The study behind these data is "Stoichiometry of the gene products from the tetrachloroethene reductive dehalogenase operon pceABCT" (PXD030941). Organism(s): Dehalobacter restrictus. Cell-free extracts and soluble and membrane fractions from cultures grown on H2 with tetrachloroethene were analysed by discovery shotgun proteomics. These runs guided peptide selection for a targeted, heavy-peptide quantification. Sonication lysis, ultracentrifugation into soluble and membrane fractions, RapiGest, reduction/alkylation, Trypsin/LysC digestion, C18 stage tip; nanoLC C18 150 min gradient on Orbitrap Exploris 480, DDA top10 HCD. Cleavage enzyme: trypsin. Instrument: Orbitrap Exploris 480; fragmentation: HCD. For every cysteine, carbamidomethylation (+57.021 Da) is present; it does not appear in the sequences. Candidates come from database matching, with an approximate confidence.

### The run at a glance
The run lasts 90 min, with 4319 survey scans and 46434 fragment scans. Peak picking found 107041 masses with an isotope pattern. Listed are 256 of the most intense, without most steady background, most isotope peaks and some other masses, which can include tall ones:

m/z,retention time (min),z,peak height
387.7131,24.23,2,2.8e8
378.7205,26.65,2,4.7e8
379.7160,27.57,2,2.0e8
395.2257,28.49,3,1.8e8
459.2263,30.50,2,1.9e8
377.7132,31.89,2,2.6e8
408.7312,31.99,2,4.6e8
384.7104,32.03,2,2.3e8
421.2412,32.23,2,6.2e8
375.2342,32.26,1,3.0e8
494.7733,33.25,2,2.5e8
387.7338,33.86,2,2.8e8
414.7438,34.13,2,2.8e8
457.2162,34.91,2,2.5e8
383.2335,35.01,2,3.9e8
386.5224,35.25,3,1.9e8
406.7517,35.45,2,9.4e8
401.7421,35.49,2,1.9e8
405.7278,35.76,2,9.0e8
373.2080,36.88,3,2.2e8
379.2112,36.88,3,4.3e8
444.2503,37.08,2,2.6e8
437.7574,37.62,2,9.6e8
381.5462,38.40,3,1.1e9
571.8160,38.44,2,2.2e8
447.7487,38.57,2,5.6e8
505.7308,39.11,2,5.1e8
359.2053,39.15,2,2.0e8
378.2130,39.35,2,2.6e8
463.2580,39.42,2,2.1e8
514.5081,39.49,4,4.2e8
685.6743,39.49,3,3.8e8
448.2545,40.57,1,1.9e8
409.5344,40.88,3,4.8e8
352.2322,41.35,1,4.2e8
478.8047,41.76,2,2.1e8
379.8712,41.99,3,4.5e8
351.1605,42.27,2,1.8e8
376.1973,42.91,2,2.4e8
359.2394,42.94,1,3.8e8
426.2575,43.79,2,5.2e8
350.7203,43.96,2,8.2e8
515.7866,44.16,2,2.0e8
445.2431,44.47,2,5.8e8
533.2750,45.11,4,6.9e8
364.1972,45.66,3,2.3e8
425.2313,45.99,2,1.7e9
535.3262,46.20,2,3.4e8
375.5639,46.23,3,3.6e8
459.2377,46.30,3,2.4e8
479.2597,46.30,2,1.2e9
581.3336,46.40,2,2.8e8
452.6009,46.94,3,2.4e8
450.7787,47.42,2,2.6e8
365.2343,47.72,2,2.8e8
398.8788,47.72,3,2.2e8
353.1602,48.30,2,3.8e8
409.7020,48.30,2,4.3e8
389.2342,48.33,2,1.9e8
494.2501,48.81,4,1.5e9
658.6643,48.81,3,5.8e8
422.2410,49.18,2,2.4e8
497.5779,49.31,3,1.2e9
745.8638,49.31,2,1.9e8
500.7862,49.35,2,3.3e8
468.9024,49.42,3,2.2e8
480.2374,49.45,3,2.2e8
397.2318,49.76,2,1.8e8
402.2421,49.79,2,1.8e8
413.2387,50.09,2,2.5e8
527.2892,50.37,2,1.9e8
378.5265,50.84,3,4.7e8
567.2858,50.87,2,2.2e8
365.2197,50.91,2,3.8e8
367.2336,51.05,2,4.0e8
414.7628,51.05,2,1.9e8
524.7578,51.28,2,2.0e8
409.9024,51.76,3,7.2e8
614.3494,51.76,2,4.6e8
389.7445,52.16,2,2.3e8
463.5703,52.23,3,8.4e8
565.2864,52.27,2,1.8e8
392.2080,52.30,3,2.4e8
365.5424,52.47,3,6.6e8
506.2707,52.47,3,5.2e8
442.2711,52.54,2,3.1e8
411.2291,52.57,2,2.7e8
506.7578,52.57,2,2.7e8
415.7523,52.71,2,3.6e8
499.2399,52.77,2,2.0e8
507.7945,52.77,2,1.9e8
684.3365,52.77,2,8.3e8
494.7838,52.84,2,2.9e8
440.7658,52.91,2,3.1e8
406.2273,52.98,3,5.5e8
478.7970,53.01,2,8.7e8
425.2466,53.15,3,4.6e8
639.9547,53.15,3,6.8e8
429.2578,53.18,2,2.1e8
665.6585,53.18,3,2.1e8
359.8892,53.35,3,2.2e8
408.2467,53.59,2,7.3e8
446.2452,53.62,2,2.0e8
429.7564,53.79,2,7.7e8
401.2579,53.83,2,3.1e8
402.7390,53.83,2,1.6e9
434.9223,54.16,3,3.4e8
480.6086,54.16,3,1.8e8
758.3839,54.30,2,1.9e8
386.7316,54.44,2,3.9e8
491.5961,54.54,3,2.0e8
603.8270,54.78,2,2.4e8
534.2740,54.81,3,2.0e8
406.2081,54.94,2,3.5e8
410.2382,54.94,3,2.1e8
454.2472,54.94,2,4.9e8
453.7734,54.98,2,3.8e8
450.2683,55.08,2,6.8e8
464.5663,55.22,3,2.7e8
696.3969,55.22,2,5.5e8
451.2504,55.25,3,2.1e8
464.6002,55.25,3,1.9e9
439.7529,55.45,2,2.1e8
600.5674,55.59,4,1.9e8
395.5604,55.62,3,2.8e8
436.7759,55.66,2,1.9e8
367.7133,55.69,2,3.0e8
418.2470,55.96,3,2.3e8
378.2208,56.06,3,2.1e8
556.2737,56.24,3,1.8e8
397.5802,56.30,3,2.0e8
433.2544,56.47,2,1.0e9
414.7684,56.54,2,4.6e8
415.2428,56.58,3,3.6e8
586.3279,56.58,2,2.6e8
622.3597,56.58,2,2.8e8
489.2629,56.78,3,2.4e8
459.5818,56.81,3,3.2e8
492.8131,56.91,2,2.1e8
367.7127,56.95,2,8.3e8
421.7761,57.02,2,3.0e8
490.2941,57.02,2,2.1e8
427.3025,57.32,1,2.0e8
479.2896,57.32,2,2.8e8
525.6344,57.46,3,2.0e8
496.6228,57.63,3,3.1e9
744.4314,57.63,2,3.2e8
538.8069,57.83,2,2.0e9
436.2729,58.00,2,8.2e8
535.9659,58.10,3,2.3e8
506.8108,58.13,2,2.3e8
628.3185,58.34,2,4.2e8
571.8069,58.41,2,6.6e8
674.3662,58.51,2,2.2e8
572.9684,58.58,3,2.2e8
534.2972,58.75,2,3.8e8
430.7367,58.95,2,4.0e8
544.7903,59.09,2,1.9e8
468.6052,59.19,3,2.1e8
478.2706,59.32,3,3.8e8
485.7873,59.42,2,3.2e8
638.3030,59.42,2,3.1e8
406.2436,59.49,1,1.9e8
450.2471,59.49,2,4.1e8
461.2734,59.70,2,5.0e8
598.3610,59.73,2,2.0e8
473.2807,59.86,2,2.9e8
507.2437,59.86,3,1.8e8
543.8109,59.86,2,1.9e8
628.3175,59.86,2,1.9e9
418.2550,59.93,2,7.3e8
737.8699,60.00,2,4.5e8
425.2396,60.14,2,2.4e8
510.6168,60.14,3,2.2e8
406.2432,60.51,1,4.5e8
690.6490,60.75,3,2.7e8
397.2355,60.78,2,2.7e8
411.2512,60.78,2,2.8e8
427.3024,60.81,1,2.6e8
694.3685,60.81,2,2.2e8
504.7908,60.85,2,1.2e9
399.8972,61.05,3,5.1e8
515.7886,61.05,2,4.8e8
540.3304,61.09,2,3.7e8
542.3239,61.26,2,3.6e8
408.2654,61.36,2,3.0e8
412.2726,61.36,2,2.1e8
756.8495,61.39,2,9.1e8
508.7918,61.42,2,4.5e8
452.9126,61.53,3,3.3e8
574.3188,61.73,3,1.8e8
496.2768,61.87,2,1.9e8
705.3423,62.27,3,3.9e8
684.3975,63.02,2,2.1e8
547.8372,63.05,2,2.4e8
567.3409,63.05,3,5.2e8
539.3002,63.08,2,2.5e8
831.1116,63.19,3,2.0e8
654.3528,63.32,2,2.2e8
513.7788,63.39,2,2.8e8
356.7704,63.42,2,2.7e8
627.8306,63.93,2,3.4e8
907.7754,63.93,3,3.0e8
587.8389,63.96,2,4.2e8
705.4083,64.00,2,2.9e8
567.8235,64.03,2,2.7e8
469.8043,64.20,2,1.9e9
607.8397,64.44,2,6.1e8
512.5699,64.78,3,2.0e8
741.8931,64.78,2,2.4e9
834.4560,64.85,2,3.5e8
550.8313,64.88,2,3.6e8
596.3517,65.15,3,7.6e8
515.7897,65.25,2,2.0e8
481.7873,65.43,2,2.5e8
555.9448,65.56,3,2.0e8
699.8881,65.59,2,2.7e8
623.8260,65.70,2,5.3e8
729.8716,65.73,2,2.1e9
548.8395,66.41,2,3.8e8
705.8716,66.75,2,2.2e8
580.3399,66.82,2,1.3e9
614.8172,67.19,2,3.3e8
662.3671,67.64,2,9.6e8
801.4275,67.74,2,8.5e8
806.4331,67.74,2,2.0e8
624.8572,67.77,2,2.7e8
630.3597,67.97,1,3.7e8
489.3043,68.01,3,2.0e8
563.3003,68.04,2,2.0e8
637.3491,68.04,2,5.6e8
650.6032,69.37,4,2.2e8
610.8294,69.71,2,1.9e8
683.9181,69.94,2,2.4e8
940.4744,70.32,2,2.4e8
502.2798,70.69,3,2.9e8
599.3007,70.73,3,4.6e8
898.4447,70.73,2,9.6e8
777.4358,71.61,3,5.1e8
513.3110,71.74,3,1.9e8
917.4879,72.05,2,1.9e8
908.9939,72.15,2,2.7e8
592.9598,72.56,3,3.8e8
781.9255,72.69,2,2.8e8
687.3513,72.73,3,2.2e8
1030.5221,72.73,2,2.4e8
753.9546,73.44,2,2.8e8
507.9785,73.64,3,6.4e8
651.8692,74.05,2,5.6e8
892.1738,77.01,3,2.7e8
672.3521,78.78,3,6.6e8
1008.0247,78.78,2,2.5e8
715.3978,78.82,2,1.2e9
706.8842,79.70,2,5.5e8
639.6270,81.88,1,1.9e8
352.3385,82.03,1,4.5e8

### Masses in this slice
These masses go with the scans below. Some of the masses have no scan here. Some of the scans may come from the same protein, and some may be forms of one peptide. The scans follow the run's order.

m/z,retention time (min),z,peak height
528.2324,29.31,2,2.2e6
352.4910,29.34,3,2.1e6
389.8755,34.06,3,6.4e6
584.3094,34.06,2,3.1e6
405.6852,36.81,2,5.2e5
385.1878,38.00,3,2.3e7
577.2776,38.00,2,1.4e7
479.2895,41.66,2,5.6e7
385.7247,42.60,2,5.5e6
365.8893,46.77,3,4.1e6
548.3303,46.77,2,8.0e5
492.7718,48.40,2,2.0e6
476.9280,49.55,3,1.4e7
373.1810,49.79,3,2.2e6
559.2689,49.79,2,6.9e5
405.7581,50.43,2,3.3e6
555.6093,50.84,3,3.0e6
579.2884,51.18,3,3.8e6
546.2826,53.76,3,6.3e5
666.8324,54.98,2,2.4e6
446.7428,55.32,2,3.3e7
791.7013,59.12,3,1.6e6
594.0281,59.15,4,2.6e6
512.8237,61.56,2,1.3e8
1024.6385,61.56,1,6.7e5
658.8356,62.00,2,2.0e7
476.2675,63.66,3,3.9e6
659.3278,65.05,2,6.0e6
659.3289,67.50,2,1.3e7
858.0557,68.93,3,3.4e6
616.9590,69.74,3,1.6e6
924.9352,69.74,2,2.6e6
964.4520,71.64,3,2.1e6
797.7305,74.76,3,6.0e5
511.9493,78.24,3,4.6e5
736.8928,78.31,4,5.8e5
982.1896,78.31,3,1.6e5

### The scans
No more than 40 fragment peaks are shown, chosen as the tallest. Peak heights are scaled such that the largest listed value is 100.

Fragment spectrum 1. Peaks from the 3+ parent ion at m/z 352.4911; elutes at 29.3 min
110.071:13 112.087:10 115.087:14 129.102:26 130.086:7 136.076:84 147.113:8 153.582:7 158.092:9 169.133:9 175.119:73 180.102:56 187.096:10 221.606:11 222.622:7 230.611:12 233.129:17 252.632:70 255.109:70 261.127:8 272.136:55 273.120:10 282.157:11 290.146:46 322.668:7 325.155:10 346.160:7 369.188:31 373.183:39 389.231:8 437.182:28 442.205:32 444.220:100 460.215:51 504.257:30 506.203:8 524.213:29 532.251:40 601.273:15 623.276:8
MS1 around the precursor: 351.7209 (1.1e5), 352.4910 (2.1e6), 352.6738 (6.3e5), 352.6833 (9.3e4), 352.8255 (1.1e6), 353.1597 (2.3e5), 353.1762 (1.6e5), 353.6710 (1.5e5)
Identified fragments:
  175.119 y1
  290.146 y2
  437.182 y3
  524.213 y4
  272.136 b2
  369.188 b3
  532.251 b4
  158.092 y1-NH3
  273.120 y2-NH3
  373.183 y3-CH4SO
  460.215 y4-CH4SO
  506.203 y4-H2O
  623.276 y5-CH4SO
  255.109 b2-NH3
  601.273 b5-H2O
  504.257 a4
  112.087 imm(R-NH3)
  136.076 imm(Y)
Match: DRPYSM(ox)DR
ID confidence: 99%
Competing matches: none close

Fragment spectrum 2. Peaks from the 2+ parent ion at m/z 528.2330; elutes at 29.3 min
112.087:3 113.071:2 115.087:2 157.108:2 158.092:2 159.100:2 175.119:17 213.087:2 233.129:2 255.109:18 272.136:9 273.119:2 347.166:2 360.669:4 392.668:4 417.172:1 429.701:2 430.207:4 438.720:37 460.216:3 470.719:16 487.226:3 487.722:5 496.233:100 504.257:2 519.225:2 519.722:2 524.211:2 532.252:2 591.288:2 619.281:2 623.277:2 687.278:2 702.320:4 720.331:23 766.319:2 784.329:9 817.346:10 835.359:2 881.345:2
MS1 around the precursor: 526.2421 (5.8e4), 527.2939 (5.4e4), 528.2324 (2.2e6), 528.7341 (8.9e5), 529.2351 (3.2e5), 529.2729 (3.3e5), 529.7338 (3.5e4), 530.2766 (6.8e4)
Same neutral mass as scan 1, in a different charge state and at about the same time. Recurring here: scan 1's b2, b4, y1 and y4.
Identified fragments:
  175.119 y1
  524.211 y4
  687.278 y5
  784.329 y6
  392.668 y6^2
  470.719 y7^2
  272.136 b2
  532.252 b4
  619.281 b5
  766.319 b6
  881.345 b7
  157.108 y1-H2O
  158.092 y1-NH3
  273.119 y2-NH3
  460.216 y4-CH4SO
  623.277 y5-CH4SO
  720.331 y6-CH4SO
  360.669 y6-CH4SO^2
  438.720 y7-CH4SO^2
  255.109 b2-NH3
  702.320 b6-CH4SO
  817.346 b7-CH4SO
  504.257 a4
  591.288 a5
  496.233 precursor-CH4SO^2
  519.225 precursor-H2O^2
  519.722 precursor-NH3^2
  112.087 imm(R-NH3)
Match: DRPYSM(ox)DR
ID confidence: 99%
Competing matches: none close

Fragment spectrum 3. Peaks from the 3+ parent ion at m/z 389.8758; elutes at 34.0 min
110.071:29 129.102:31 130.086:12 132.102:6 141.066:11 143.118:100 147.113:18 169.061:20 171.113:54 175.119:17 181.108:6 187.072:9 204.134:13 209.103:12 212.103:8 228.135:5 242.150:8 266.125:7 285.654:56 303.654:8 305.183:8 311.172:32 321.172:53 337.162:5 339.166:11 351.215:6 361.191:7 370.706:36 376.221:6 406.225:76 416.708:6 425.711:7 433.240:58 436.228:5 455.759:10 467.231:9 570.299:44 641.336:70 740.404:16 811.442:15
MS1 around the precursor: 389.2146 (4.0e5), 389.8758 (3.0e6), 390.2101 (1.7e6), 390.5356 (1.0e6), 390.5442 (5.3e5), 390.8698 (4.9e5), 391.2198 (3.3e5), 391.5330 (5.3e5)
Identified fragments:
  147.113 y1
  204.134 y2
  305.183 y3
  376.221 y4
  433.240 y5
  570.299 y6
  285.654 y6^2
  641.336 y7
  321.172 y7^2
  740.404 y8
  370.706 y8^2
  811.442 y9
  406.225 y9^2
  455.759 y10^2
  187.072 b2
  129.102 y1-H2O
  130.086 y1-NH3
  169.061 b2-H2O
  339.166 b4-H2O
  143.118 AV-CO internal
  171.113 AV internal
  181.108 AH-CO internal
  209.103 AH internal
  228.135 GAV internal
  242.150 AVA internal
  266.125 AHG internal
  337.162 AHGA internal
  110.071 imm(H)
Match: EGAVAVAHGATGK
ID confidence: 99%
Competing matches: none close

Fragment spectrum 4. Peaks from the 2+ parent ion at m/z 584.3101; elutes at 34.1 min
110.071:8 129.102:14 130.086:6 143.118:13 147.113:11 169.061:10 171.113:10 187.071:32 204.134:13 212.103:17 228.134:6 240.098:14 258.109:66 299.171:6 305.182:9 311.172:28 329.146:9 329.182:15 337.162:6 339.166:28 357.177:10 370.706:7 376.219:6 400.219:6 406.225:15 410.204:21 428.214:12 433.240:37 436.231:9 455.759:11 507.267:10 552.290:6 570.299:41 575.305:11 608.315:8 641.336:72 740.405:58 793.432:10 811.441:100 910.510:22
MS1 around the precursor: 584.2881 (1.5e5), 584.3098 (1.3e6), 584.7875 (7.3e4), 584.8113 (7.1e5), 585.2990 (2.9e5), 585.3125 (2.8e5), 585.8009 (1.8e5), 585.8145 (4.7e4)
The same neutral mass as scan 3, at another charge and at about the same time. Recurring here: scan 3's y5, y6, y7, y8, y8^2, y9, y9^2 and y10^2.
Identified fragments:
  147.113 y1
  204.134 y2
  305.182 y3
  376.219 y4
  433.240 y5
  570.299 y6
  641.336 y7
  740.405 y8
  370.706 y8^2
  811.441 y9
  406.225 y9^2
  910.510 y10
  455.759 y10^2
  187.071 b2
  258.109 b3
  357.177 b4
  428.214 b5
  129.102 y1-H2O
  130.086 y1-NH3
  552.290 y6-H2O
  793.432 y9-H2O
  169.061 b2-H2O
  240.098 b3-H2O
  339.166 b4-H2O
  410.204 b5-H2O
  329.182 a4
  400.219 a5
  575.305 precursor-H2O^2
  143.118 AV-CO internal
  171.113 AV internal
  228.134 GAV internal
  299.171 GAVA internal
  337.162 AHGA internal
  110.071 imm(H)
Match: EGAVAVAHGATGK
ID confidence: 99%
Competing matches: none close

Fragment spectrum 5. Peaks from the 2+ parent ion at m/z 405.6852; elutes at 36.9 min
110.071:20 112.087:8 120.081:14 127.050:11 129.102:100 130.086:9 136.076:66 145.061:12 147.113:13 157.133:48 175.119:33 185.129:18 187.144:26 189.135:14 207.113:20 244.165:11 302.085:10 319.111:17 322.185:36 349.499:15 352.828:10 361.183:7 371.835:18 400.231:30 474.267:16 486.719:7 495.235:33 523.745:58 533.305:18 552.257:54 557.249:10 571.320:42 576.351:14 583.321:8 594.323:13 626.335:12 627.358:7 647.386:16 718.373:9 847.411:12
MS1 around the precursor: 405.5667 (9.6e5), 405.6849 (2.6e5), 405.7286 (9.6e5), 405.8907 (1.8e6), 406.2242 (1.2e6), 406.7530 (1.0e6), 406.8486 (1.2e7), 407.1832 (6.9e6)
Identified fragments: no assignments
Match: no peptide assigned

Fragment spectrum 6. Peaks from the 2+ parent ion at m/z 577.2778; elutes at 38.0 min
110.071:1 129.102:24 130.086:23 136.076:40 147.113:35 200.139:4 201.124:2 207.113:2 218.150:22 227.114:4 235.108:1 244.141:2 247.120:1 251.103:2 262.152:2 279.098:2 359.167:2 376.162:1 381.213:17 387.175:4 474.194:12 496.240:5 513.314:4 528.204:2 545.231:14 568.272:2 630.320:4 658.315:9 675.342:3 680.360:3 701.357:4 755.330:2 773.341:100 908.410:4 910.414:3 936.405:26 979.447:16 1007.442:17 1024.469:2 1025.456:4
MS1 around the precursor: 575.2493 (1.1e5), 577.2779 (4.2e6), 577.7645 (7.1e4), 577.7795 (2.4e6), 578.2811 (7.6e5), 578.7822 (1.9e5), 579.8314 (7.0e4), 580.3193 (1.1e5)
Identified fragments:
  147.113 y1
  218.150 y2
  381.213 y3
  496.240 y4
  680.360 y6
  910.414 y8
  244.141 b2
  359.167 b3
  474.194 b4
  545.231 b5
  658.315 b6
  773.341 b7
  387.175 b7^2
  936.405 b8
  1007.442 b9
  129.102 y1-H2O
  130.086 y1-NH3
  200.139 y2-H2O
  201.124 y2-NH3
  227.114 b2-NH3
  528.204 b5-NH3
  755.330 b7-H2O
  630.320 a6
  908.410 a8
  979.447 a9
  568.272 precursor-H2O^2
  207.113 YA-CO internal
  235.108 YA internal
  251.103 DY-CO internal
  279.098 DY internal
  136.076 imm(Y)
Match: SRDDAIDYAK
ID confidence: 99%
Competing matches: none close

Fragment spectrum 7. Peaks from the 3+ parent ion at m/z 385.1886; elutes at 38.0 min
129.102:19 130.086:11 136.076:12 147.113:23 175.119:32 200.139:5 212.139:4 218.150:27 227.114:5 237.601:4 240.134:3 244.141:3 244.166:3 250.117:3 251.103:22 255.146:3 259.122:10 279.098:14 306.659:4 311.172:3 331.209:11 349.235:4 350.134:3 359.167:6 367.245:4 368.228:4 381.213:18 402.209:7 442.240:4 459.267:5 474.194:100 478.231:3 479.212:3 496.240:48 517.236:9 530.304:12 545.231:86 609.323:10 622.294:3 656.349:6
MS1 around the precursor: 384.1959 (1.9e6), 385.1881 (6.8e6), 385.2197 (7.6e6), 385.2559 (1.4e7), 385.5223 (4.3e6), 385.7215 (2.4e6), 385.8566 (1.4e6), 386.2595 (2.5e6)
The same neutral mass as scan 6, at another charge and at about the same time. The peaks in common include that scan's b2, b3, b4, b5, y1, y2, y3 and y4.
Identified fragments:
  147.113 y1
  218.150 y2
  381.213 y3
  496.240 y4
  609.323 y5
  244.141 b2
  359.167 b3
  474.194 b4
  237.601 b4^2
  545.231 b5
  129.102 y1-H2O
  130.086 y1-NH3
  200.139 y2-H2O
  478.231 y4-H2O
  479.212 y4-NH3
  227.114 b2-NH3
  517.236 a5
  251.103 DY-CO internal
  279.098 DY internal
  350.134 DYA internal
  136.076 imm(Y)
Match: SRDDAIDYAK
ID confidence: 99%
Competing matches: none close

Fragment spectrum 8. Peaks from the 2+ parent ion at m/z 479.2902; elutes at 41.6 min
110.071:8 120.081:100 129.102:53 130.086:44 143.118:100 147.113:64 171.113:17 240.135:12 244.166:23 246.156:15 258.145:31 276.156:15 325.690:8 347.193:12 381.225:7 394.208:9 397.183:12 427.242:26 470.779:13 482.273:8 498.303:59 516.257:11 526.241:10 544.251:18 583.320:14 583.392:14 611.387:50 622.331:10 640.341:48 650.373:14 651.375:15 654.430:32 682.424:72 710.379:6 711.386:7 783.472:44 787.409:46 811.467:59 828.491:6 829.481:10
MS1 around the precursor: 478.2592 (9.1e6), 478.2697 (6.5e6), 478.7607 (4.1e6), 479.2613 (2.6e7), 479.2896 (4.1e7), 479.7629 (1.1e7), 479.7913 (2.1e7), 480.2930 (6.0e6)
Identified fragments:
  147.113 y1
  276.156 y2
  347.193 y3
  498.303 b4
  611.387 b5
  682.424 b6
  811.467 b7
  129.102 y1-H2O
  130.086 y1-NH3
  258.145 y2-H2O
  583.392 a5
  654.430 a6
  783.472 a7
  470.779 precursor-NH3^2
Match: RLVEIAEK
ID confidence: 99%
Competing matches: none close

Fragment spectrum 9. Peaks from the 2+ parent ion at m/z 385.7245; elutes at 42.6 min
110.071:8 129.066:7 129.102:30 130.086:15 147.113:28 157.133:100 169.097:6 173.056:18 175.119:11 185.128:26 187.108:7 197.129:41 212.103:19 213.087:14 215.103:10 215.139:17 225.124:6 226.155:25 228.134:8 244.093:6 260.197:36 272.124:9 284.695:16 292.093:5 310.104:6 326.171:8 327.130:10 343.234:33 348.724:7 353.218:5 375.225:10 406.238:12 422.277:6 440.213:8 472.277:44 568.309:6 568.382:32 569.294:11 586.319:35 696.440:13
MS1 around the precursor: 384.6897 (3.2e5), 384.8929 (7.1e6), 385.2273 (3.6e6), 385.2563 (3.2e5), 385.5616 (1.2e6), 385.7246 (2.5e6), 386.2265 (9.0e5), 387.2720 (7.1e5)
Identified fragments:
  147.113 y1
  260.197 y2
  375.225 y3
  472.277 y4
  586.319 y5
  185.128 b2
  129.102 y1-H2O
  130.086 y1-NH3
  568.309 y5-H2O
  569.294 y5-NH3
  157.133 a2
  212.103 NP internal
  213.087 PD internal
  228.134 LN internal
  326.171 PDL internal
  327.130 NPD internal
  440.213 LNPD internal
Match: ALNPDLK
ID confidence: 99%
Competing matches: none close

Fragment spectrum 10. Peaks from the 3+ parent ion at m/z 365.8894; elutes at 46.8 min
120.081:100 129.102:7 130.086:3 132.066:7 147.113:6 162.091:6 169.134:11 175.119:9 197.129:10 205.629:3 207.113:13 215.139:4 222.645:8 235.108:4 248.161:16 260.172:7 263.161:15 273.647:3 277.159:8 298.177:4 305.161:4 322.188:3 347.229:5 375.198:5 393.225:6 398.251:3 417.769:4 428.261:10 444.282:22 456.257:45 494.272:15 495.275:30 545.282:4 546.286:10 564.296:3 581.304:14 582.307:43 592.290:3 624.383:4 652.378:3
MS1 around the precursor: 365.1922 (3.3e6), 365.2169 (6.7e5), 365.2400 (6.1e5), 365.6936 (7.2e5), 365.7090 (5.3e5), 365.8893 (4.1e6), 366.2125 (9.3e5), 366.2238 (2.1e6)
Identified fragments:
  147.113 y1
  248.161 y2
  347.229 y3
  444.282 y4
  222.645 y4^2
  456.257 b4
  277.159 b5^2
  652.378 b6
  129.102 y1-H2O
  130.086 y1-NH3
  428.261 a4
  624.383 a6
  298.177 PVT internal
Match: ERGIPVPVTK
ID confidence: 99%
Competing matches: none close

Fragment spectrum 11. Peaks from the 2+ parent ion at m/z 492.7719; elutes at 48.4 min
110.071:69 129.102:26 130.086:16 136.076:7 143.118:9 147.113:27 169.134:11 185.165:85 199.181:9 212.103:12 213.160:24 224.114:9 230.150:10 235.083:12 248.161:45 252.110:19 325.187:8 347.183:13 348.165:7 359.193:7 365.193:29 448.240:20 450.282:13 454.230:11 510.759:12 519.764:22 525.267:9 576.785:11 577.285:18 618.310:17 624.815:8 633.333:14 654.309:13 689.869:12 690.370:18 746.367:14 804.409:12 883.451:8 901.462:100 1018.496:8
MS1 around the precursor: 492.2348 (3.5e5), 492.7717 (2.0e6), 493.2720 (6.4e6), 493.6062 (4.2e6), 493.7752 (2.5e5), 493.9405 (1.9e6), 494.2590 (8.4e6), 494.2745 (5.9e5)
Identified fragments:
  147.113 y1
  618.310 y6
  359.193 y7^2
  129.102 y1-H2O
  130.086 y1-NH3
  143.118 a2
Match: GIPVAVDGEK
ID confidence: 90%
Competing matches: none close

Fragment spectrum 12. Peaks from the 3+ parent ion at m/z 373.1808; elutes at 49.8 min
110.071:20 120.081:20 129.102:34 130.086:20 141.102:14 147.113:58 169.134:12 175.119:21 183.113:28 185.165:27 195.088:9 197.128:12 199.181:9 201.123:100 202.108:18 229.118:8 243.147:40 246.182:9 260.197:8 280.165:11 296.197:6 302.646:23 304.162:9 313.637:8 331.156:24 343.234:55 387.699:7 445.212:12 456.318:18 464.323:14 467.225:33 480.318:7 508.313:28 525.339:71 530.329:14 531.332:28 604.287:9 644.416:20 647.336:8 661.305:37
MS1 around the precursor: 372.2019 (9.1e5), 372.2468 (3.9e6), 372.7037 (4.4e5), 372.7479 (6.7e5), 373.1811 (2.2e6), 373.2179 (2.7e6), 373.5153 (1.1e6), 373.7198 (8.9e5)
Identified fragments:
  175.119 y1
  304.162 y2
  467.225 y3
  604.287 y4
  302.646 y4^2
  661.305 y5
  331.156 y5^2
  387.699 y6^2
  445.212 y7^2
  229.118 b2
  201.123 a2
  110.071 imm(H)
Match: DLDLGHYER
ID confidence: 99%
Competing matches: none close

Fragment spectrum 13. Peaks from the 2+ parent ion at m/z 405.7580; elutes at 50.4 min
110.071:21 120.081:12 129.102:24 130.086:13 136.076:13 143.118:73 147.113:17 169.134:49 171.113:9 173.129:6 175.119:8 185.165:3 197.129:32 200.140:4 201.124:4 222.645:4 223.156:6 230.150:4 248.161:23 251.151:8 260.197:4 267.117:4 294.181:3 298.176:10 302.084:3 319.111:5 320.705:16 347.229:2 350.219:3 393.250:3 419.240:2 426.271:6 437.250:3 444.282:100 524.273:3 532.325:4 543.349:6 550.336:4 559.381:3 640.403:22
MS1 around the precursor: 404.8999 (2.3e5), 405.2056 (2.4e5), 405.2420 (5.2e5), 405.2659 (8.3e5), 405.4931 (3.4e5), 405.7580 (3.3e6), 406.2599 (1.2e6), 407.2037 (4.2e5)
Against scan 10, this peptide measures about 285.14 Da lighter. Shared peaks include that scan's y1, y2, y3, y4 and y4^2. Moved by the same mass: scan 10's b4 to 171.113 (b2 here).
Identified fragments:
  147.113 y1
  248.161 y2
  347.229 y3
  444.282 y4
  222.645 y4^2
  543.349 y5
  640.403 y6
  320.705 y6^2
  171.113 b2
  129.102 y1-H2O
  130.086 y1-NH3
  230.150 y2-H2O
  426.271 y4-H2O
  143.118 a2
  169.134 PV-CO internal
  173.129 VT-CO internal
  197.129 PV internal
  201.124 VT internal
  294.181 PVP internal
  298.176 PVT internal
  393.250 PVPV internal
Match: GIPVPVTK
ID confidence: 99%
Competing matches: none close

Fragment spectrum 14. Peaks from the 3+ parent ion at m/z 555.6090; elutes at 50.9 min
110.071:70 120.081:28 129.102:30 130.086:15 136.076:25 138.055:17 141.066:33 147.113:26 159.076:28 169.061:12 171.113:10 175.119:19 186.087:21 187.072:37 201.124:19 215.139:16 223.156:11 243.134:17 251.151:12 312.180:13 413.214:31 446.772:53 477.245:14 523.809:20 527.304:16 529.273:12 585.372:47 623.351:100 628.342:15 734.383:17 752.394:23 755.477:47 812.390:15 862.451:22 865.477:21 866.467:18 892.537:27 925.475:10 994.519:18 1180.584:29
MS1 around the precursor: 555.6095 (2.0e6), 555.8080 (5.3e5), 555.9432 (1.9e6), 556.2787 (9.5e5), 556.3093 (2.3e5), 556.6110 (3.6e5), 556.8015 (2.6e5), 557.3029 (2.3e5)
Identified fragments:
  147.113 y1
  413.214 y3
  623.351 y5
  312.180 y5^2
  752.394 y6
  865.477 y7
  994.519 y8
  1180.584 y10
  187.072 b2
  129.102 y1-H2O
  130.086 y1-NH3
  734.383 y6-H2O
  169.061 b2-H2O
  159.076 a2
  171.113 LG internal
  186.087 GQ internal
  215.139 EL-CO internal
  223.156 LH-CO internal
  243.134 EL internal
  251.151 LH internal
  477.245 EPLH internal
  110.071 imm(H)
Match: ADLGQGEELEPLHEK
ID confidence: 99%
Competing matches: none close

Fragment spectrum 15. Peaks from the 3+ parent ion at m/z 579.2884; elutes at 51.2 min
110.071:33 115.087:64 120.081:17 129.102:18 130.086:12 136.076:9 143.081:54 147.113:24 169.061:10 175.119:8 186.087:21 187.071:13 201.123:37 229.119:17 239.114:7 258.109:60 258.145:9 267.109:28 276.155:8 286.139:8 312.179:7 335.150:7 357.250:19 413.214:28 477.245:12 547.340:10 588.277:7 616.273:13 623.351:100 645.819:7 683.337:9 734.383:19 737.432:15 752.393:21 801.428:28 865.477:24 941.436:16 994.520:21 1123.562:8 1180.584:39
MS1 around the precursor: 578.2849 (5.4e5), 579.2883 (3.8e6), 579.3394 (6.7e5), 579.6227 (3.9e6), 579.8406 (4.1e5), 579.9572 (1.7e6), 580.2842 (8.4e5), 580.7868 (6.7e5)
Compared with scan 14, this peptide measures about 71.04 Da heavier. Shared peaks include that scan's y1, y3, y5, y5^2, y6, y7, y8 and y10. Moved by the same mass: that scan's b2 to 258.109 (b3 here).
Identified fragments:
  147.113 y1
  276.155 y2
  413.214 y3
  623.351 y5
  312.179 y5^2
  752.393 y6
  865.477 y7
  994.520 y8
  1123.562 y9
  1180.584 y10
  683.337 y12^2
  143.081 b2
  258.109 b3
  129.102 y1-H2O
  130.086 y1-NH3
  258.145 y2-H2O
  734.383 y6-H2O
  645.819 y11-H2O^2
  115.087 a2
  186.087 GQ internal
  187.071 AD internal
  201.123 DL-CO internal
  229.119 DL internal
  239.114 HE-CO internal
  267.109 HE internal
  286.139 DLG internal
  477.245 EPLH internal
  110.071 imm(H)
Match: AADLGQGEELEPLHEK
ID confidence: 99%
Competing matches: none close

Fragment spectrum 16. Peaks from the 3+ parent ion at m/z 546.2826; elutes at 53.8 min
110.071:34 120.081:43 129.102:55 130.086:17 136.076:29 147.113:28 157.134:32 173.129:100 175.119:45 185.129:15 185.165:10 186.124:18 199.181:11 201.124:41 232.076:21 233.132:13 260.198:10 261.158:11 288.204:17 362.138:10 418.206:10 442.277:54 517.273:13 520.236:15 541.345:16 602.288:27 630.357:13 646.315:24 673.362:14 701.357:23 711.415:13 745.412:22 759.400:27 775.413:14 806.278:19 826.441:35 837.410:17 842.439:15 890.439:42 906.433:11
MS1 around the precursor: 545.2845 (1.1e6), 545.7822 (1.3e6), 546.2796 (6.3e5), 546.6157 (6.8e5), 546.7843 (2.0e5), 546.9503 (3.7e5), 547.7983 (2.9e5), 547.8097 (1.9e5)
Identified fragments:
  147.113 y1
  261.158 y2
  520.236 y5
  837.410 y8
  602.288 b5
  701.357 b6
  129.102 y1-H2O
  130.086 y1-NH3
  673.362 a6
  120.081 imm(F)
Match: RTETNVVGFISGDNK
ID confidence: 90%
Competing matches: none close

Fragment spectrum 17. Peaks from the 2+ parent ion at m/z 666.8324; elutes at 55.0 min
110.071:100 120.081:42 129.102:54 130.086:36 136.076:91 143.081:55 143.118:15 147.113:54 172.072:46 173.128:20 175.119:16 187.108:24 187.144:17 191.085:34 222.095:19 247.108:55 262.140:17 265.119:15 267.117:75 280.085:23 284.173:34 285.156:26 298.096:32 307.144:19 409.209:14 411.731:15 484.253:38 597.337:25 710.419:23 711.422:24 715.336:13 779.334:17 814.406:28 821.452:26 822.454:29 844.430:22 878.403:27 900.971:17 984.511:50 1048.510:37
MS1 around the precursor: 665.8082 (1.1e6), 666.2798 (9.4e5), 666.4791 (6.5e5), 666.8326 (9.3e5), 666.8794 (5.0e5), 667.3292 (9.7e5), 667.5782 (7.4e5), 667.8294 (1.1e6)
Identified fragments:
  175.119 y1
  779.334 y6
  878.403 y7
  1048.510 y9
  172.072 b2
  285.156 b3
  715.336 y6-CH4SO
  814.406 y7-CH4SO
  984.511 y9-CH4SO
Match: NGIGIVDM(ox)VENR
ID confidence: 90%
Competing matches: none close

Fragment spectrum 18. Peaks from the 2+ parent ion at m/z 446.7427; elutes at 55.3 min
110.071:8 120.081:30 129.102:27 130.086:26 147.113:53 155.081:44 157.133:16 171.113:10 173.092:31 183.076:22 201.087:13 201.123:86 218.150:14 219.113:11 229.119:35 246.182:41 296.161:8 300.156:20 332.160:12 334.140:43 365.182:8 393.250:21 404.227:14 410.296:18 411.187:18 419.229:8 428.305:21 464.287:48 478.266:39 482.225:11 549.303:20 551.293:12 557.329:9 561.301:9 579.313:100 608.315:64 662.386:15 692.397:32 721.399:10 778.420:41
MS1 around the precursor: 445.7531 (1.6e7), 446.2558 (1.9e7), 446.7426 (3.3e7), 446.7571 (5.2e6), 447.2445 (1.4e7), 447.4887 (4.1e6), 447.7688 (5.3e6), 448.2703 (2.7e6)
Identified fragments:
  147.113 y1
  246.182 y2
  393.250 y3
  464.287 y4
  579.313 y5
  692.397 y6
  201.087 b2
  129.102 y1-H2O
  130.086 y1-NH3
  561.301 y5-H2O
  183.076 b2-H2O
  296.161 b3-H2O
  411.187 b4-H2O
  482.225 b5-H2O
  173.092 a2
  201.123 LD-CO internal
  219.113 AF internal
  229.119 LD internal
  300.156 ALD internal
  334.140 DAF internal
  120.081 imm(F)
Match: EALDAFVK
ID confidence: 99%
Competing matches: none close

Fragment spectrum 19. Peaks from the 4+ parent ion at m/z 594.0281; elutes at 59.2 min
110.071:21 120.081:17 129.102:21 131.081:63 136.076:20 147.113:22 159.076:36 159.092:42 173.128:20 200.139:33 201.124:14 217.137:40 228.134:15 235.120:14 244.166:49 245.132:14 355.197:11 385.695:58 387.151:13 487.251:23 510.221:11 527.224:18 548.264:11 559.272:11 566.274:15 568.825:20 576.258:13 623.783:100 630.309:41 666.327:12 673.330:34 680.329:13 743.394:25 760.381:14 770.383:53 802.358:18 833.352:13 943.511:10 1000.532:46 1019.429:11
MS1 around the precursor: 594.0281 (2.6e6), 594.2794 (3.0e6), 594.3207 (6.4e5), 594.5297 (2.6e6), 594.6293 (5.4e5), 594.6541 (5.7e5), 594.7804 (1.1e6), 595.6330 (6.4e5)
Identified fragments:
  147.113 y1
  244.166 y2
  487.251 y4
  673.330 y5
  770.383 y6
  385.695 y6^2
  228.134 b2
  566.274 b10^2
  623.783 b11^2
  680.329 b12^2
  802.358 b14^2
  129.102 y1-H2O
  355.197 y3-H2O
  200.139 a2
  173.128 LS-CO internal
  201.124 LS internal
  527.224 PWNE internal
  110.071 imm(H)
  159.092 imm(W)
Match: NLWHLSHEGGDLEDPWNEPK
ID confidence: 90%
Competing matches: none close

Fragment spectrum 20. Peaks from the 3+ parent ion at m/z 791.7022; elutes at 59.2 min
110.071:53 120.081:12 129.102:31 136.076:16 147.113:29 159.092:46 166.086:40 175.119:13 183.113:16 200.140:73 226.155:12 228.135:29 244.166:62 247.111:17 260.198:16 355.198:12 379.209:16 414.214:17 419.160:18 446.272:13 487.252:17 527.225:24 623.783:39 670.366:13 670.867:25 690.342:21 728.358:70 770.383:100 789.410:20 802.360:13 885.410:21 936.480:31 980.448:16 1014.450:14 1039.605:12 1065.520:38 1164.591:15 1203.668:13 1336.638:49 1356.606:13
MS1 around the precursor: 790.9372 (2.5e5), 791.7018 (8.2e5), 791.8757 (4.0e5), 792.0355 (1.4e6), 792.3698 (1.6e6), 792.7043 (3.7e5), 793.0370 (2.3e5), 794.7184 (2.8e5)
The same neutral mass as scan 19, at another charge and at about the same time. Recurring here: scan 19's b2, b11^2, b14^2, y1, y2, y4 and y6.
Identified fragments:
  147.113 y1
  244.166 y2
  487.252 y4
  770.383 y6
  885.410 y7
  1014.450 y8
  1356.606 y12
  980.448 y17^2
  228.135 b2
  414.214 b3
  623.783 b11^2
  802.360 b14^2
  129.102 y1-H2O
  226.155 y2-H2O
  355.198 y3-H2O
  200.140 a2
  527.225 PWNE internal
  110.071 imm(H)
  159.092 imm(W)
Match: NLWHLSHEGGDLEDPWNEPK
ID confidence: 99%
Competing matches: none close

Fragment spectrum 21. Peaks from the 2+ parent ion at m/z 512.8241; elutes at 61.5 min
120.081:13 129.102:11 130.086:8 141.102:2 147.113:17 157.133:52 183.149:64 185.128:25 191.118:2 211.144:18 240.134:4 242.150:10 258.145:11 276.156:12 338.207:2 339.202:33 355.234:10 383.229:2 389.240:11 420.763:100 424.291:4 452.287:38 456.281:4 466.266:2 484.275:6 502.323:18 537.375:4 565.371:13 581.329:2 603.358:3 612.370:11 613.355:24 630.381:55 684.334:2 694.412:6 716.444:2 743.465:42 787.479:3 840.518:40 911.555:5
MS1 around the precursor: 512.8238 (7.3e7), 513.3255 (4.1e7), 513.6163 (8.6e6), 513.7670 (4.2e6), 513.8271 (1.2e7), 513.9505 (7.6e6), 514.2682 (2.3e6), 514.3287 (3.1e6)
Identified fragments:
  147.113 y1
  276.156 y2
  389.240 y3
  502.323 y4
  630.381 y5
  743.465 y6
  840.518 y7
  420.763 y7^2
  911.555 y8
  456.281 y8^2
  185.128 b2
  129.102 y1-H2O
  130.086 y1-NH3
  258.145 y2-H2O
  612.370 y5-H2O
  613.355 y5-NH3
  157.133 a2
  183.149 PI-CO internal
  211.144 PI internal
  242.150 IQ internal
  339.202 PIQ internal
  355.234 IQL internal
  452.287 PIQL internal
  484.275 QLIE internal
  565.371 PIQLI internal
  694.412 PIQLIE internal
Match: LAPIQLIEK
ID confidence: 99%
Competing matches: none close

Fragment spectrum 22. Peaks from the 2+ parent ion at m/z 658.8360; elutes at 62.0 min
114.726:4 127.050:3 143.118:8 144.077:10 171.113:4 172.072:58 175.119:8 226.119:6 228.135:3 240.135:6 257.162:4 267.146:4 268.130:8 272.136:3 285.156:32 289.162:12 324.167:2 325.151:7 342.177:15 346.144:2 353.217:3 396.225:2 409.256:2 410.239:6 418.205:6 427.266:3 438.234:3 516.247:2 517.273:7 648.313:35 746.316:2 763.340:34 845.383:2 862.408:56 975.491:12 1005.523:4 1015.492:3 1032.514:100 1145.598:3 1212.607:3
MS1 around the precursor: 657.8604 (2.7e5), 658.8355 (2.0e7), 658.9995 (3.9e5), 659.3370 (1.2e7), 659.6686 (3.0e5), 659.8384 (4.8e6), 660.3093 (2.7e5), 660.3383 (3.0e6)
Compared with scan 17, this peptide measures about 15.99 Da lighter. Shared peaks include that scan's b2, b3 and y1. Moved by the same mass: that scan's y6 to 763.340, y7 to 862.408, y9 to 1032.514.
Identified fragments:
  175.119 y1
  289.162 y2
  418.205 y3
  517.273 y4
  648.313 y5
  763.340 y6
  862.408 y7
  975.491 y8
  1032.514 y9
  1145.598 y10
  172.072 b2
  285.156 b3
  342.177 b4
  272.136 y2-NH3
  746.316 y6-NH3
  845.383 y7-NH3
  1015.492 y9-NH3
  267.146 b3-H2O
  268.130 b3-NH3
  324.167 b4-H2O
  325.151 b4-NH3
  438.234 b5-NH3
  144.077 a2
  257.162 a3
  143.118 GI-CO internal
  171.113 GI internal
  228.135 GIG internal
  346.144 VDM internal
Match: NGIGIVDMVENR
ID confidence: 99%
Competing matches: none close

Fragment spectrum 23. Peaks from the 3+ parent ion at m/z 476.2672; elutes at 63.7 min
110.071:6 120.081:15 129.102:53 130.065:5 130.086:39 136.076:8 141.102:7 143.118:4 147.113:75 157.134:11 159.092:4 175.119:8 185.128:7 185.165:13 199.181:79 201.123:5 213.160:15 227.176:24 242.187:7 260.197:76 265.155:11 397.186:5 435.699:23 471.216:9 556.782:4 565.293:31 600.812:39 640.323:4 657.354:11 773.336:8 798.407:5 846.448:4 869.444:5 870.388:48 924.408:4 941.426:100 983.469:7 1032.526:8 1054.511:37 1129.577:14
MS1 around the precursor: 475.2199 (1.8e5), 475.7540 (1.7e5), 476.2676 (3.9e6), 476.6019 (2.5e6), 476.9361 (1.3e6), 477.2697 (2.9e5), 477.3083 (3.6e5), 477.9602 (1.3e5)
Identified fragments:
  147.113 y1
  260.197 y2
  846.448 y6
  1032.526 y7
  1129.577 y8
  565.293 y8^2
  600.812 y9^2
  657.354 y10^2
  227.176 b2
  129.102 y1-H2O
  130.086 y1-NH3
  242.187 y2-H2O
  556.782 y8-NH3^2
  199.181 a2
  157.134 IA-CO internal
  185.128 IA internal
  870.388 PWREWD internal
  159.092 imm(W)
Match: IIAPWREWDIK
ID confidence: 99%
Competing matches: none close

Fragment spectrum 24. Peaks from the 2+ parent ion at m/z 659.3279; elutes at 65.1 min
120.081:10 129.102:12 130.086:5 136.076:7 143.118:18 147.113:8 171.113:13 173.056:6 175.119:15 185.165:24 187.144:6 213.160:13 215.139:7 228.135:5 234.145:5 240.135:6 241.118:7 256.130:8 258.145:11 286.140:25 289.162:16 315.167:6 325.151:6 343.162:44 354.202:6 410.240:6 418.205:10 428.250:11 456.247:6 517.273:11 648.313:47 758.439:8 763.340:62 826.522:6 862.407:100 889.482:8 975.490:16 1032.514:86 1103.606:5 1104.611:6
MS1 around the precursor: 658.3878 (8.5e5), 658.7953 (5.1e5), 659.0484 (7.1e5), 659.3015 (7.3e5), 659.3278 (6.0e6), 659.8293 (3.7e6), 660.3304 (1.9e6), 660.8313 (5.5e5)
Relative to scan 22, this peptide measures about 0.98 Da heavier. Recurring here: that scan's y2, y3, y4, y5, y6, y7, y8 and y9. Moved by the same mass: scan 22's b2 to 173.056, b3 to 286.140, b4 to 343.162.
Identified fragments:
  175.119 y1
  289.162 y2
  418.205 y3
  517.273 y4
  648.313 y5
  763.340 y6
  862.407 y7
  975.490 y8
  1032.514 y9
  173.056 b2
  286.140 b3
  343.162 b4
  456.247 b5
  325.151 b4-H2O
  258.145 a3
  315.167 a4
  428.250 a5
  143.118 GI-CO internal
  171.113 GI internal
  185.165 IV-CO internal
  213.160 IV internal
  228.135 GIG internal
Match: N(deam)GIGIVDMVENR
ID confidence: 98%
Competing matches: none close

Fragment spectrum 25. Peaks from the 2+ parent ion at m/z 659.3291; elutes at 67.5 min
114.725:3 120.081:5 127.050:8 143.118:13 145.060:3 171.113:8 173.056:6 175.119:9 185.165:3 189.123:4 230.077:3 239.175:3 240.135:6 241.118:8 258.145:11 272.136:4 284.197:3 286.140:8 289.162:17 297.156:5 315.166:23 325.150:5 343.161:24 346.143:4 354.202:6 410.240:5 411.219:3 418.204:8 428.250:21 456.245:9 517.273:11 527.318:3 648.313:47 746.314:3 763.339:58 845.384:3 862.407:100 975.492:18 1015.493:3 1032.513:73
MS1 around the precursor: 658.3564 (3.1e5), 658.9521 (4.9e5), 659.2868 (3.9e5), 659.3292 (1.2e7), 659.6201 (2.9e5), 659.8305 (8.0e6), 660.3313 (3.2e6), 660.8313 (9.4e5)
The same precursor as scan 24, but 2 min later. The peaks in common include that scan's y2, y3, y4, y5, y6, y7, y8 and y9.
Identified fragments:
  175.119 y1
  289.162 y2
  418.204 y3
  517.273 y4
  648.313 y5
  763.339 y6
  862.407 y7
  975.492 y8
  1032.513 y9
  173.056 b2
  286.140 b3
  343.161 b4
  456.245 b5
  272.136 y2-NH3
  746.314 y6-NH3
  845.384 y7-NH3
  1015.493 y9-NH3
  325.150 b4-H2O
  145.060 a2
  258.145 a3
  315.166 a4
  428.250 a5
  143.118 GI-CO internal
  171.113 GI internal
  284.197 IGI internal
  346.143 VDM internal
Match: N(deam)GIGIVDMVENR
ID confidence: 99%
Competing matches: none close

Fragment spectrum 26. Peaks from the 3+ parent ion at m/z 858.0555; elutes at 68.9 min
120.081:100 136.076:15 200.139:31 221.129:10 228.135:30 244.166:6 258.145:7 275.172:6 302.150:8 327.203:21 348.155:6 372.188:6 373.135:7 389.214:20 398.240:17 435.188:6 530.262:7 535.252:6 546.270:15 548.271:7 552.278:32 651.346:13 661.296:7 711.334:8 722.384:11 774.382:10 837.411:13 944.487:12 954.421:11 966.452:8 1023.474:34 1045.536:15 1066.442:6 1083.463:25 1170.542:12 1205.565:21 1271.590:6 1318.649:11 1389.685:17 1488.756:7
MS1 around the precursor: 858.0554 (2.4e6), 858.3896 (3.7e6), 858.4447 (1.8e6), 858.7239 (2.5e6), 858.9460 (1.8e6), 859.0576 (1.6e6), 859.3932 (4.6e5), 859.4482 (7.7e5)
Identified fragments:
  275.172 y2
  389.214 y3
  552.278 y4
  651.346 y5
  722.384 y6
  837.411 y7
  966.452 y8
  1023.474 y9
  1170.542 y10
  1271.590 y11
  348.155 b3
  435.188 b4
  548.271 b5
  711.334 b6
  954.421 b8
  1083.463 b9
  258.145 y2-NH3
  372.188 y3-NH3
  535.252 y4-NH3
  530.262 b5-H2O
  1066.442 b9-NH3
  373.135 NEE internal
  120.081 imm(F)
  136.076 imm(Y)
Match: SPYSLYNEEFATFGEDAVYNQK
ID confidence: 99%
Competing matches: none close
Further peaks fit a co-eluting peptide: NIVALCTGILDGMNPK (2+), giving b2 228.135, y2 244.166, b3 327.203, b4 398.240, y5 546.270, y6 661.296, y7 774.382, y9 944.487, y10 1045.536, y11 1205.565, y12 1318.649, y13 1389.685, y14 1488.756

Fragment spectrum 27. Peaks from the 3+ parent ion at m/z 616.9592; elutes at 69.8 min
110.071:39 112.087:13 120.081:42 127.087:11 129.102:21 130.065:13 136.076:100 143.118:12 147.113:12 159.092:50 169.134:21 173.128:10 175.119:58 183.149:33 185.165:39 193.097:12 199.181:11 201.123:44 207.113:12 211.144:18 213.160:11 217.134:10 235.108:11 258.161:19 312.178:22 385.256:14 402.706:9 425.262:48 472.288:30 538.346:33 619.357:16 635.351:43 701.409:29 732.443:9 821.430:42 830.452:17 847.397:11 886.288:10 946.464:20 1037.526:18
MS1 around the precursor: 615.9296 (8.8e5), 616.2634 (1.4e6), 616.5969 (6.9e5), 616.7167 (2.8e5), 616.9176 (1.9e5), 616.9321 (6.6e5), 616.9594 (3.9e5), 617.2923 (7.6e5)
Identified fragments:
  175.119 y1
  385.256 y3
  472.288 y4
  635.351 y5
  821.430 y6
  235.108 b2
  402.706 y6-NH3^2
  207.113 a2
  112.087 imm(R-NH3)
  136.076 imm(Y)
  159.092 imm(W)
Match: YAEMVYDGVWYSPLR
ID confidence: 90%
Competing matches: none close

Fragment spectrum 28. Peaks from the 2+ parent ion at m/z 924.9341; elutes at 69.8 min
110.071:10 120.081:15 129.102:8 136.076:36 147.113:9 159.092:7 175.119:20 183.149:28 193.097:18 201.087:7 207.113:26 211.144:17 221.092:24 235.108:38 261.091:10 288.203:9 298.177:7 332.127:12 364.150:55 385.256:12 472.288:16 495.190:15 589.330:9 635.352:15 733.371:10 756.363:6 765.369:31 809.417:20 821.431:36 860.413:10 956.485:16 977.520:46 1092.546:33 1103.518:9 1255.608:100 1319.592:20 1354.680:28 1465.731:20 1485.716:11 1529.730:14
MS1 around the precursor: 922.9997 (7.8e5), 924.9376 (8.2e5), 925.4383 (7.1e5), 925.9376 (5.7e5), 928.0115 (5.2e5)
The same neutral mass as scan 27, at another charge and at about the same time. Recurring here: scan 27's b2, y1, y3, y4, y5 and y6.
Identified fragments:
  175.119 y1
  288.203 y2
  385.256 y3
  472.288 y4
  635.352 y5
  821.431 y6
  977.520 y8
  1092.546 y9
  1255.608 y10
  1354.680 y11
  1485.716 y12
  235.108 b2
  364.150 b3
  495.190 b4
  207.113 a2
  183.149 PL-CO internal
  201.087 AE internal
  211.144 PL internal
  261.091 EM internal
  298.177 SPL internal
  332.127 AEM internal
  136.076 imm(Y)
  159.092 imm(W)
Match: YAEMVYDGVWYSPLR
ID confidence: 99%
Competing matches: none close

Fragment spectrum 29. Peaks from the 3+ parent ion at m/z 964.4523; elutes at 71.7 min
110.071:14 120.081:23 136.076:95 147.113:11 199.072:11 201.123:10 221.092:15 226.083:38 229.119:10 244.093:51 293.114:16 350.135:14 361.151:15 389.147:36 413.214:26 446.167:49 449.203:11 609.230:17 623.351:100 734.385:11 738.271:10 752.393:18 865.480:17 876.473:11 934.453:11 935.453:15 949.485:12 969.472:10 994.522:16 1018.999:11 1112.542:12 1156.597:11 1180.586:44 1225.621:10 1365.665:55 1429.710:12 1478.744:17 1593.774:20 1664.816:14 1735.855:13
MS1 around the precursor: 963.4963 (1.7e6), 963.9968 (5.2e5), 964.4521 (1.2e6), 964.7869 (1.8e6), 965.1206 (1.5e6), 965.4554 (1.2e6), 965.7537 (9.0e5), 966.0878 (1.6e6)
Compared with scan 15, this peptide measures about 1155.49 Da heavier. Shared peaks include that scan's y1, y3, y5, y6, y7, y8 and y10.
Identified fragments:
  147.113 y1
  413.214 y3
  623.351 y5
  752.393 y6
  865.480 y7
  994.522 y8
  1180.586 y10
  1365.665 y12
  1478.744 y13
  1593.774 y14
  1664.816 y15
  1735.855 y16
  969.472 y18^2
  1018.999 y19^2
  244.093 b2
  734.385 y6-H2O
  226.083 b2-H2O
  389.147 b3-H2O
  446.167 b4-H2O
  609.230 b5-H2O
  738.271 b6-H2O
  201.123 EV-CO internal
  221.092 YG internal
  229.119 EV internal
  293.114 YE internal
  350.135 GYE internal
  449.203 GYEV internal
  110.071 imm(H)
  136.076 imm(Y)
Match: ENYGYEVVAMAADLGQGEELEPLHEK
ID confidence: 99%
Competing matches: none close

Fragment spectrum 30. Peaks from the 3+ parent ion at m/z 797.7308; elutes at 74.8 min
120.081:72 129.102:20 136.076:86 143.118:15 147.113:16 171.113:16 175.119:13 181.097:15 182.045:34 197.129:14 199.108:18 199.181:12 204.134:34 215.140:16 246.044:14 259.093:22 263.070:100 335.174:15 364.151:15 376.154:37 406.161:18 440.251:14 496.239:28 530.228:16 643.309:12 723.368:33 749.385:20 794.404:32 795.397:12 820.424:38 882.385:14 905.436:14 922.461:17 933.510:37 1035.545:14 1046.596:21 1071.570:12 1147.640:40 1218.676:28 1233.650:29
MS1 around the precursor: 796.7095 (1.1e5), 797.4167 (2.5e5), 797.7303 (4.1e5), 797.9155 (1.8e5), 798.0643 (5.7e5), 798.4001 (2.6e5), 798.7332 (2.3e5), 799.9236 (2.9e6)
Identified fragments:
  147.113 y1
  204.134 y2
  496.239 y4
  723.368 y7
  794.404 y8
  922.461 y9
  1035.545 y10
  1233.650 y12
  259.093 b2
  406.161 b3
  882.385 b7
  129.102 y1-H2O
  905.436 y9-NH3
  820.424 y15-NH3^2
  143.118 AV-CO internal
  171.113 AV internal
  181.097 PT-H2O internal
  197.129 IT-H2O internal
  199.108 PT internal
  215.140 IT internal
  364.151 TDF internal
  440.251 PTLQ internal
  120.081 imm(F)
  136.076 imm(Y)
Match: EEFITDFIYPTLQAGAVYEGK
ID confidence: 99%
Competing matches: none close

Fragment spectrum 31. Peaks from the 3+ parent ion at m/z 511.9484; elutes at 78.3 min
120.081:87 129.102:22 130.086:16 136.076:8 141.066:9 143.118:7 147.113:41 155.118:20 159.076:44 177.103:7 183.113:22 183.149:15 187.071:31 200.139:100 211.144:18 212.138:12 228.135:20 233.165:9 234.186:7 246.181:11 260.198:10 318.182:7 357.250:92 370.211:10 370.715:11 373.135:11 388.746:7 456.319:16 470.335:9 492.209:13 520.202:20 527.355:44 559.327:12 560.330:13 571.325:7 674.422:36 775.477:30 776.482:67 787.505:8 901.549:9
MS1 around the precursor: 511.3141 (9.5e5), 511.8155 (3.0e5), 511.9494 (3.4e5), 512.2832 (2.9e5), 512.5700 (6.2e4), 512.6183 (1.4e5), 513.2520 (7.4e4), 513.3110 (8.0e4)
Identified fragments:
  147.113 y1
  260.198 y2
  357.250 y3
  470.335 y4
  527.355 y5
  674.422 y6
  787.505 y7
  901.549 y8
  187.071 b2
  373.135 b4
  520.202 b5
  129.102 y1-H2O
  130.086 y1-NH3
  159.076 a2
  492.209 a5
  183.149 LP-CO internal
  200.139 IN-CO internal
  211.144 LP internal
  228.135 IN internal
  318.182 GFI internal
  120.081 imm(F)
Match: DAEGFINLFGLPLK
ID confidence: 99%
Competing matches: none close

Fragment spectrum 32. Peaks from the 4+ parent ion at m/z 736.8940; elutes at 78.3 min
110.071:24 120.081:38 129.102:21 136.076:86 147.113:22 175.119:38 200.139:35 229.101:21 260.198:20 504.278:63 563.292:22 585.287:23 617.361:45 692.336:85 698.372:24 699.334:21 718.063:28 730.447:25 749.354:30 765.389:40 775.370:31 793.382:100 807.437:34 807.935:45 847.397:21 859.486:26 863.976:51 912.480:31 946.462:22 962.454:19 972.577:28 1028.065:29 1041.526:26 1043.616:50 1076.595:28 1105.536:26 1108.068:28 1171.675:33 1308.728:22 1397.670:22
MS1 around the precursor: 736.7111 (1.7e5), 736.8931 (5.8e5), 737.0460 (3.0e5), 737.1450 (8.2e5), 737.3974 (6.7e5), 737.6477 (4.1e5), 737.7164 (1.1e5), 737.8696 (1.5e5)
Identified fragments:
  175.119 y1
  504.278 y4
  617.361 y5
  730.447 y6
  859.486 y7
  972.577 y8
  1043.616 y9
  1171.675 y10
  1308.728 y11
  807.437 y14^2
  863.976 y15^2
  1028.065 y19^2
  1076.595 y20^2
  718.063 y20^3
  563.292 b5
  692.336 b6
  793.382 b7
  1105.536 b11
  1108.068 b21^2
  775.370 b7-H2O
  765.389 a7
  110.071 imm(H)
  136.076 imm(Y)
  807.935 y14^2 M+1
Match: SRGVYETPGGTILYAAHQALELLTLDR
ID confidence: 99%
Competing matches: none close
Further peaks fit a co-eluting peptide: EAALAELLPMQEGDFYGILK (3+), giving y1 147.113, y2 260.198, b6 585.287, b7 698.372, y8 912.480, y9 1041.526, y12 1397.670

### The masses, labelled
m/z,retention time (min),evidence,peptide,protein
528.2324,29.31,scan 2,DRPYSM(ox)DR,argG
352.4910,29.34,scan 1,DRPYSM(ox)DR,argG
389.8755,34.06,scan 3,EGAVAVAHGATGK,argG
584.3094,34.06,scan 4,EGAVAVAHGATGK,argG
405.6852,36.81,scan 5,not assigned,-
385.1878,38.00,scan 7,SRDDAIDYAK,argG
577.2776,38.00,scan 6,SRDDAIDYAK,argG
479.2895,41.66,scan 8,RLVEIAEK,argG
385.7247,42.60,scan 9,ALNPDLK,argG
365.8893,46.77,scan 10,ERGIPVPVTK,argG
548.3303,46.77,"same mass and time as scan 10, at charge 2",ERGIPVPVTK,argG
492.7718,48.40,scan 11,GIPVAVDGEK,argG
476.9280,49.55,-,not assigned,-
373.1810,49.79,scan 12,DLDLGHYER,-
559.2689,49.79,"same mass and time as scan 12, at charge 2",DLDLGHYER,-
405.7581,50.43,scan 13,GIPVPVTK,argG
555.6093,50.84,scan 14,ADLGQGEELEPLHEK,argG
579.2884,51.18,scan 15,AADLGQGEELEPLHEK,argG
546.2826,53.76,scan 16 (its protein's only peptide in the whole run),RTETNVVGFISGDNK,BMP family ABC transporter substrate-binding protein (A0A857DFA7) (rests on one peptide)
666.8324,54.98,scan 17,NGIGIVDM(ox)VENR,argG
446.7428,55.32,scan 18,EALDAFVK,argG
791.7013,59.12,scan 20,NLWHLSHEGGDLEDPWNEPK,argG
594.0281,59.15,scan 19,NLWHLSHEGGDLEDPWNEPK,argG
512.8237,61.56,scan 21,LAPIQLIEK,argG
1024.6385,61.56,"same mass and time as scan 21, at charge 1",LAPIQLIEK,argG
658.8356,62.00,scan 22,NGIGIVDMVENR,argG
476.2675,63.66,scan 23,IIAPWREWDIK,argG
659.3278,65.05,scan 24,N(deam)GIGIVDMVENR,argG
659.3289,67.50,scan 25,N(deam)GIGIVDMVENR,argG
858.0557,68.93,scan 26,SPYSLYNEEFATFGEDAVYNQK,argG
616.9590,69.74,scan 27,YAEMVYDGVWYSPLR,argG
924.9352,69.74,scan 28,YAEMVYDGVWYSPLR,argG
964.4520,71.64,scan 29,ENYGYEVVAMAADLGQGEELEPLHEK,argG
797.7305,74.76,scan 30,EEFITDFIYPTLQAGAVYEGK,argG
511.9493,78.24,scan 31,DAEGFINLFGLPLK,argG
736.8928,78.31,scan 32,SRGVYETPGGTILYAAHQALELLTLDR,argG
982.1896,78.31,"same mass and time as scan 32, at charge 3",SRGVYETPGGTILYAAHQALELLTLDR,argG

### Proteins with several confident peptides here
- Scans 1, 2, 3, 4, 6, 7, 8, 9, 10, 11, 13, 14, 15, 17, 18, 19, 20, 21, 22, 23, 24, 25, 26, 27, 28, 29, 30, 31 and 32: 21 peptides of Argininosuccinate synthase (argG, A0A857DFM7). These scans cover residues 23-48, 64-84, 99-119, 132-197, 224-242, 250-261, 267-293, 306-328 and 354-389 of its 401 residues.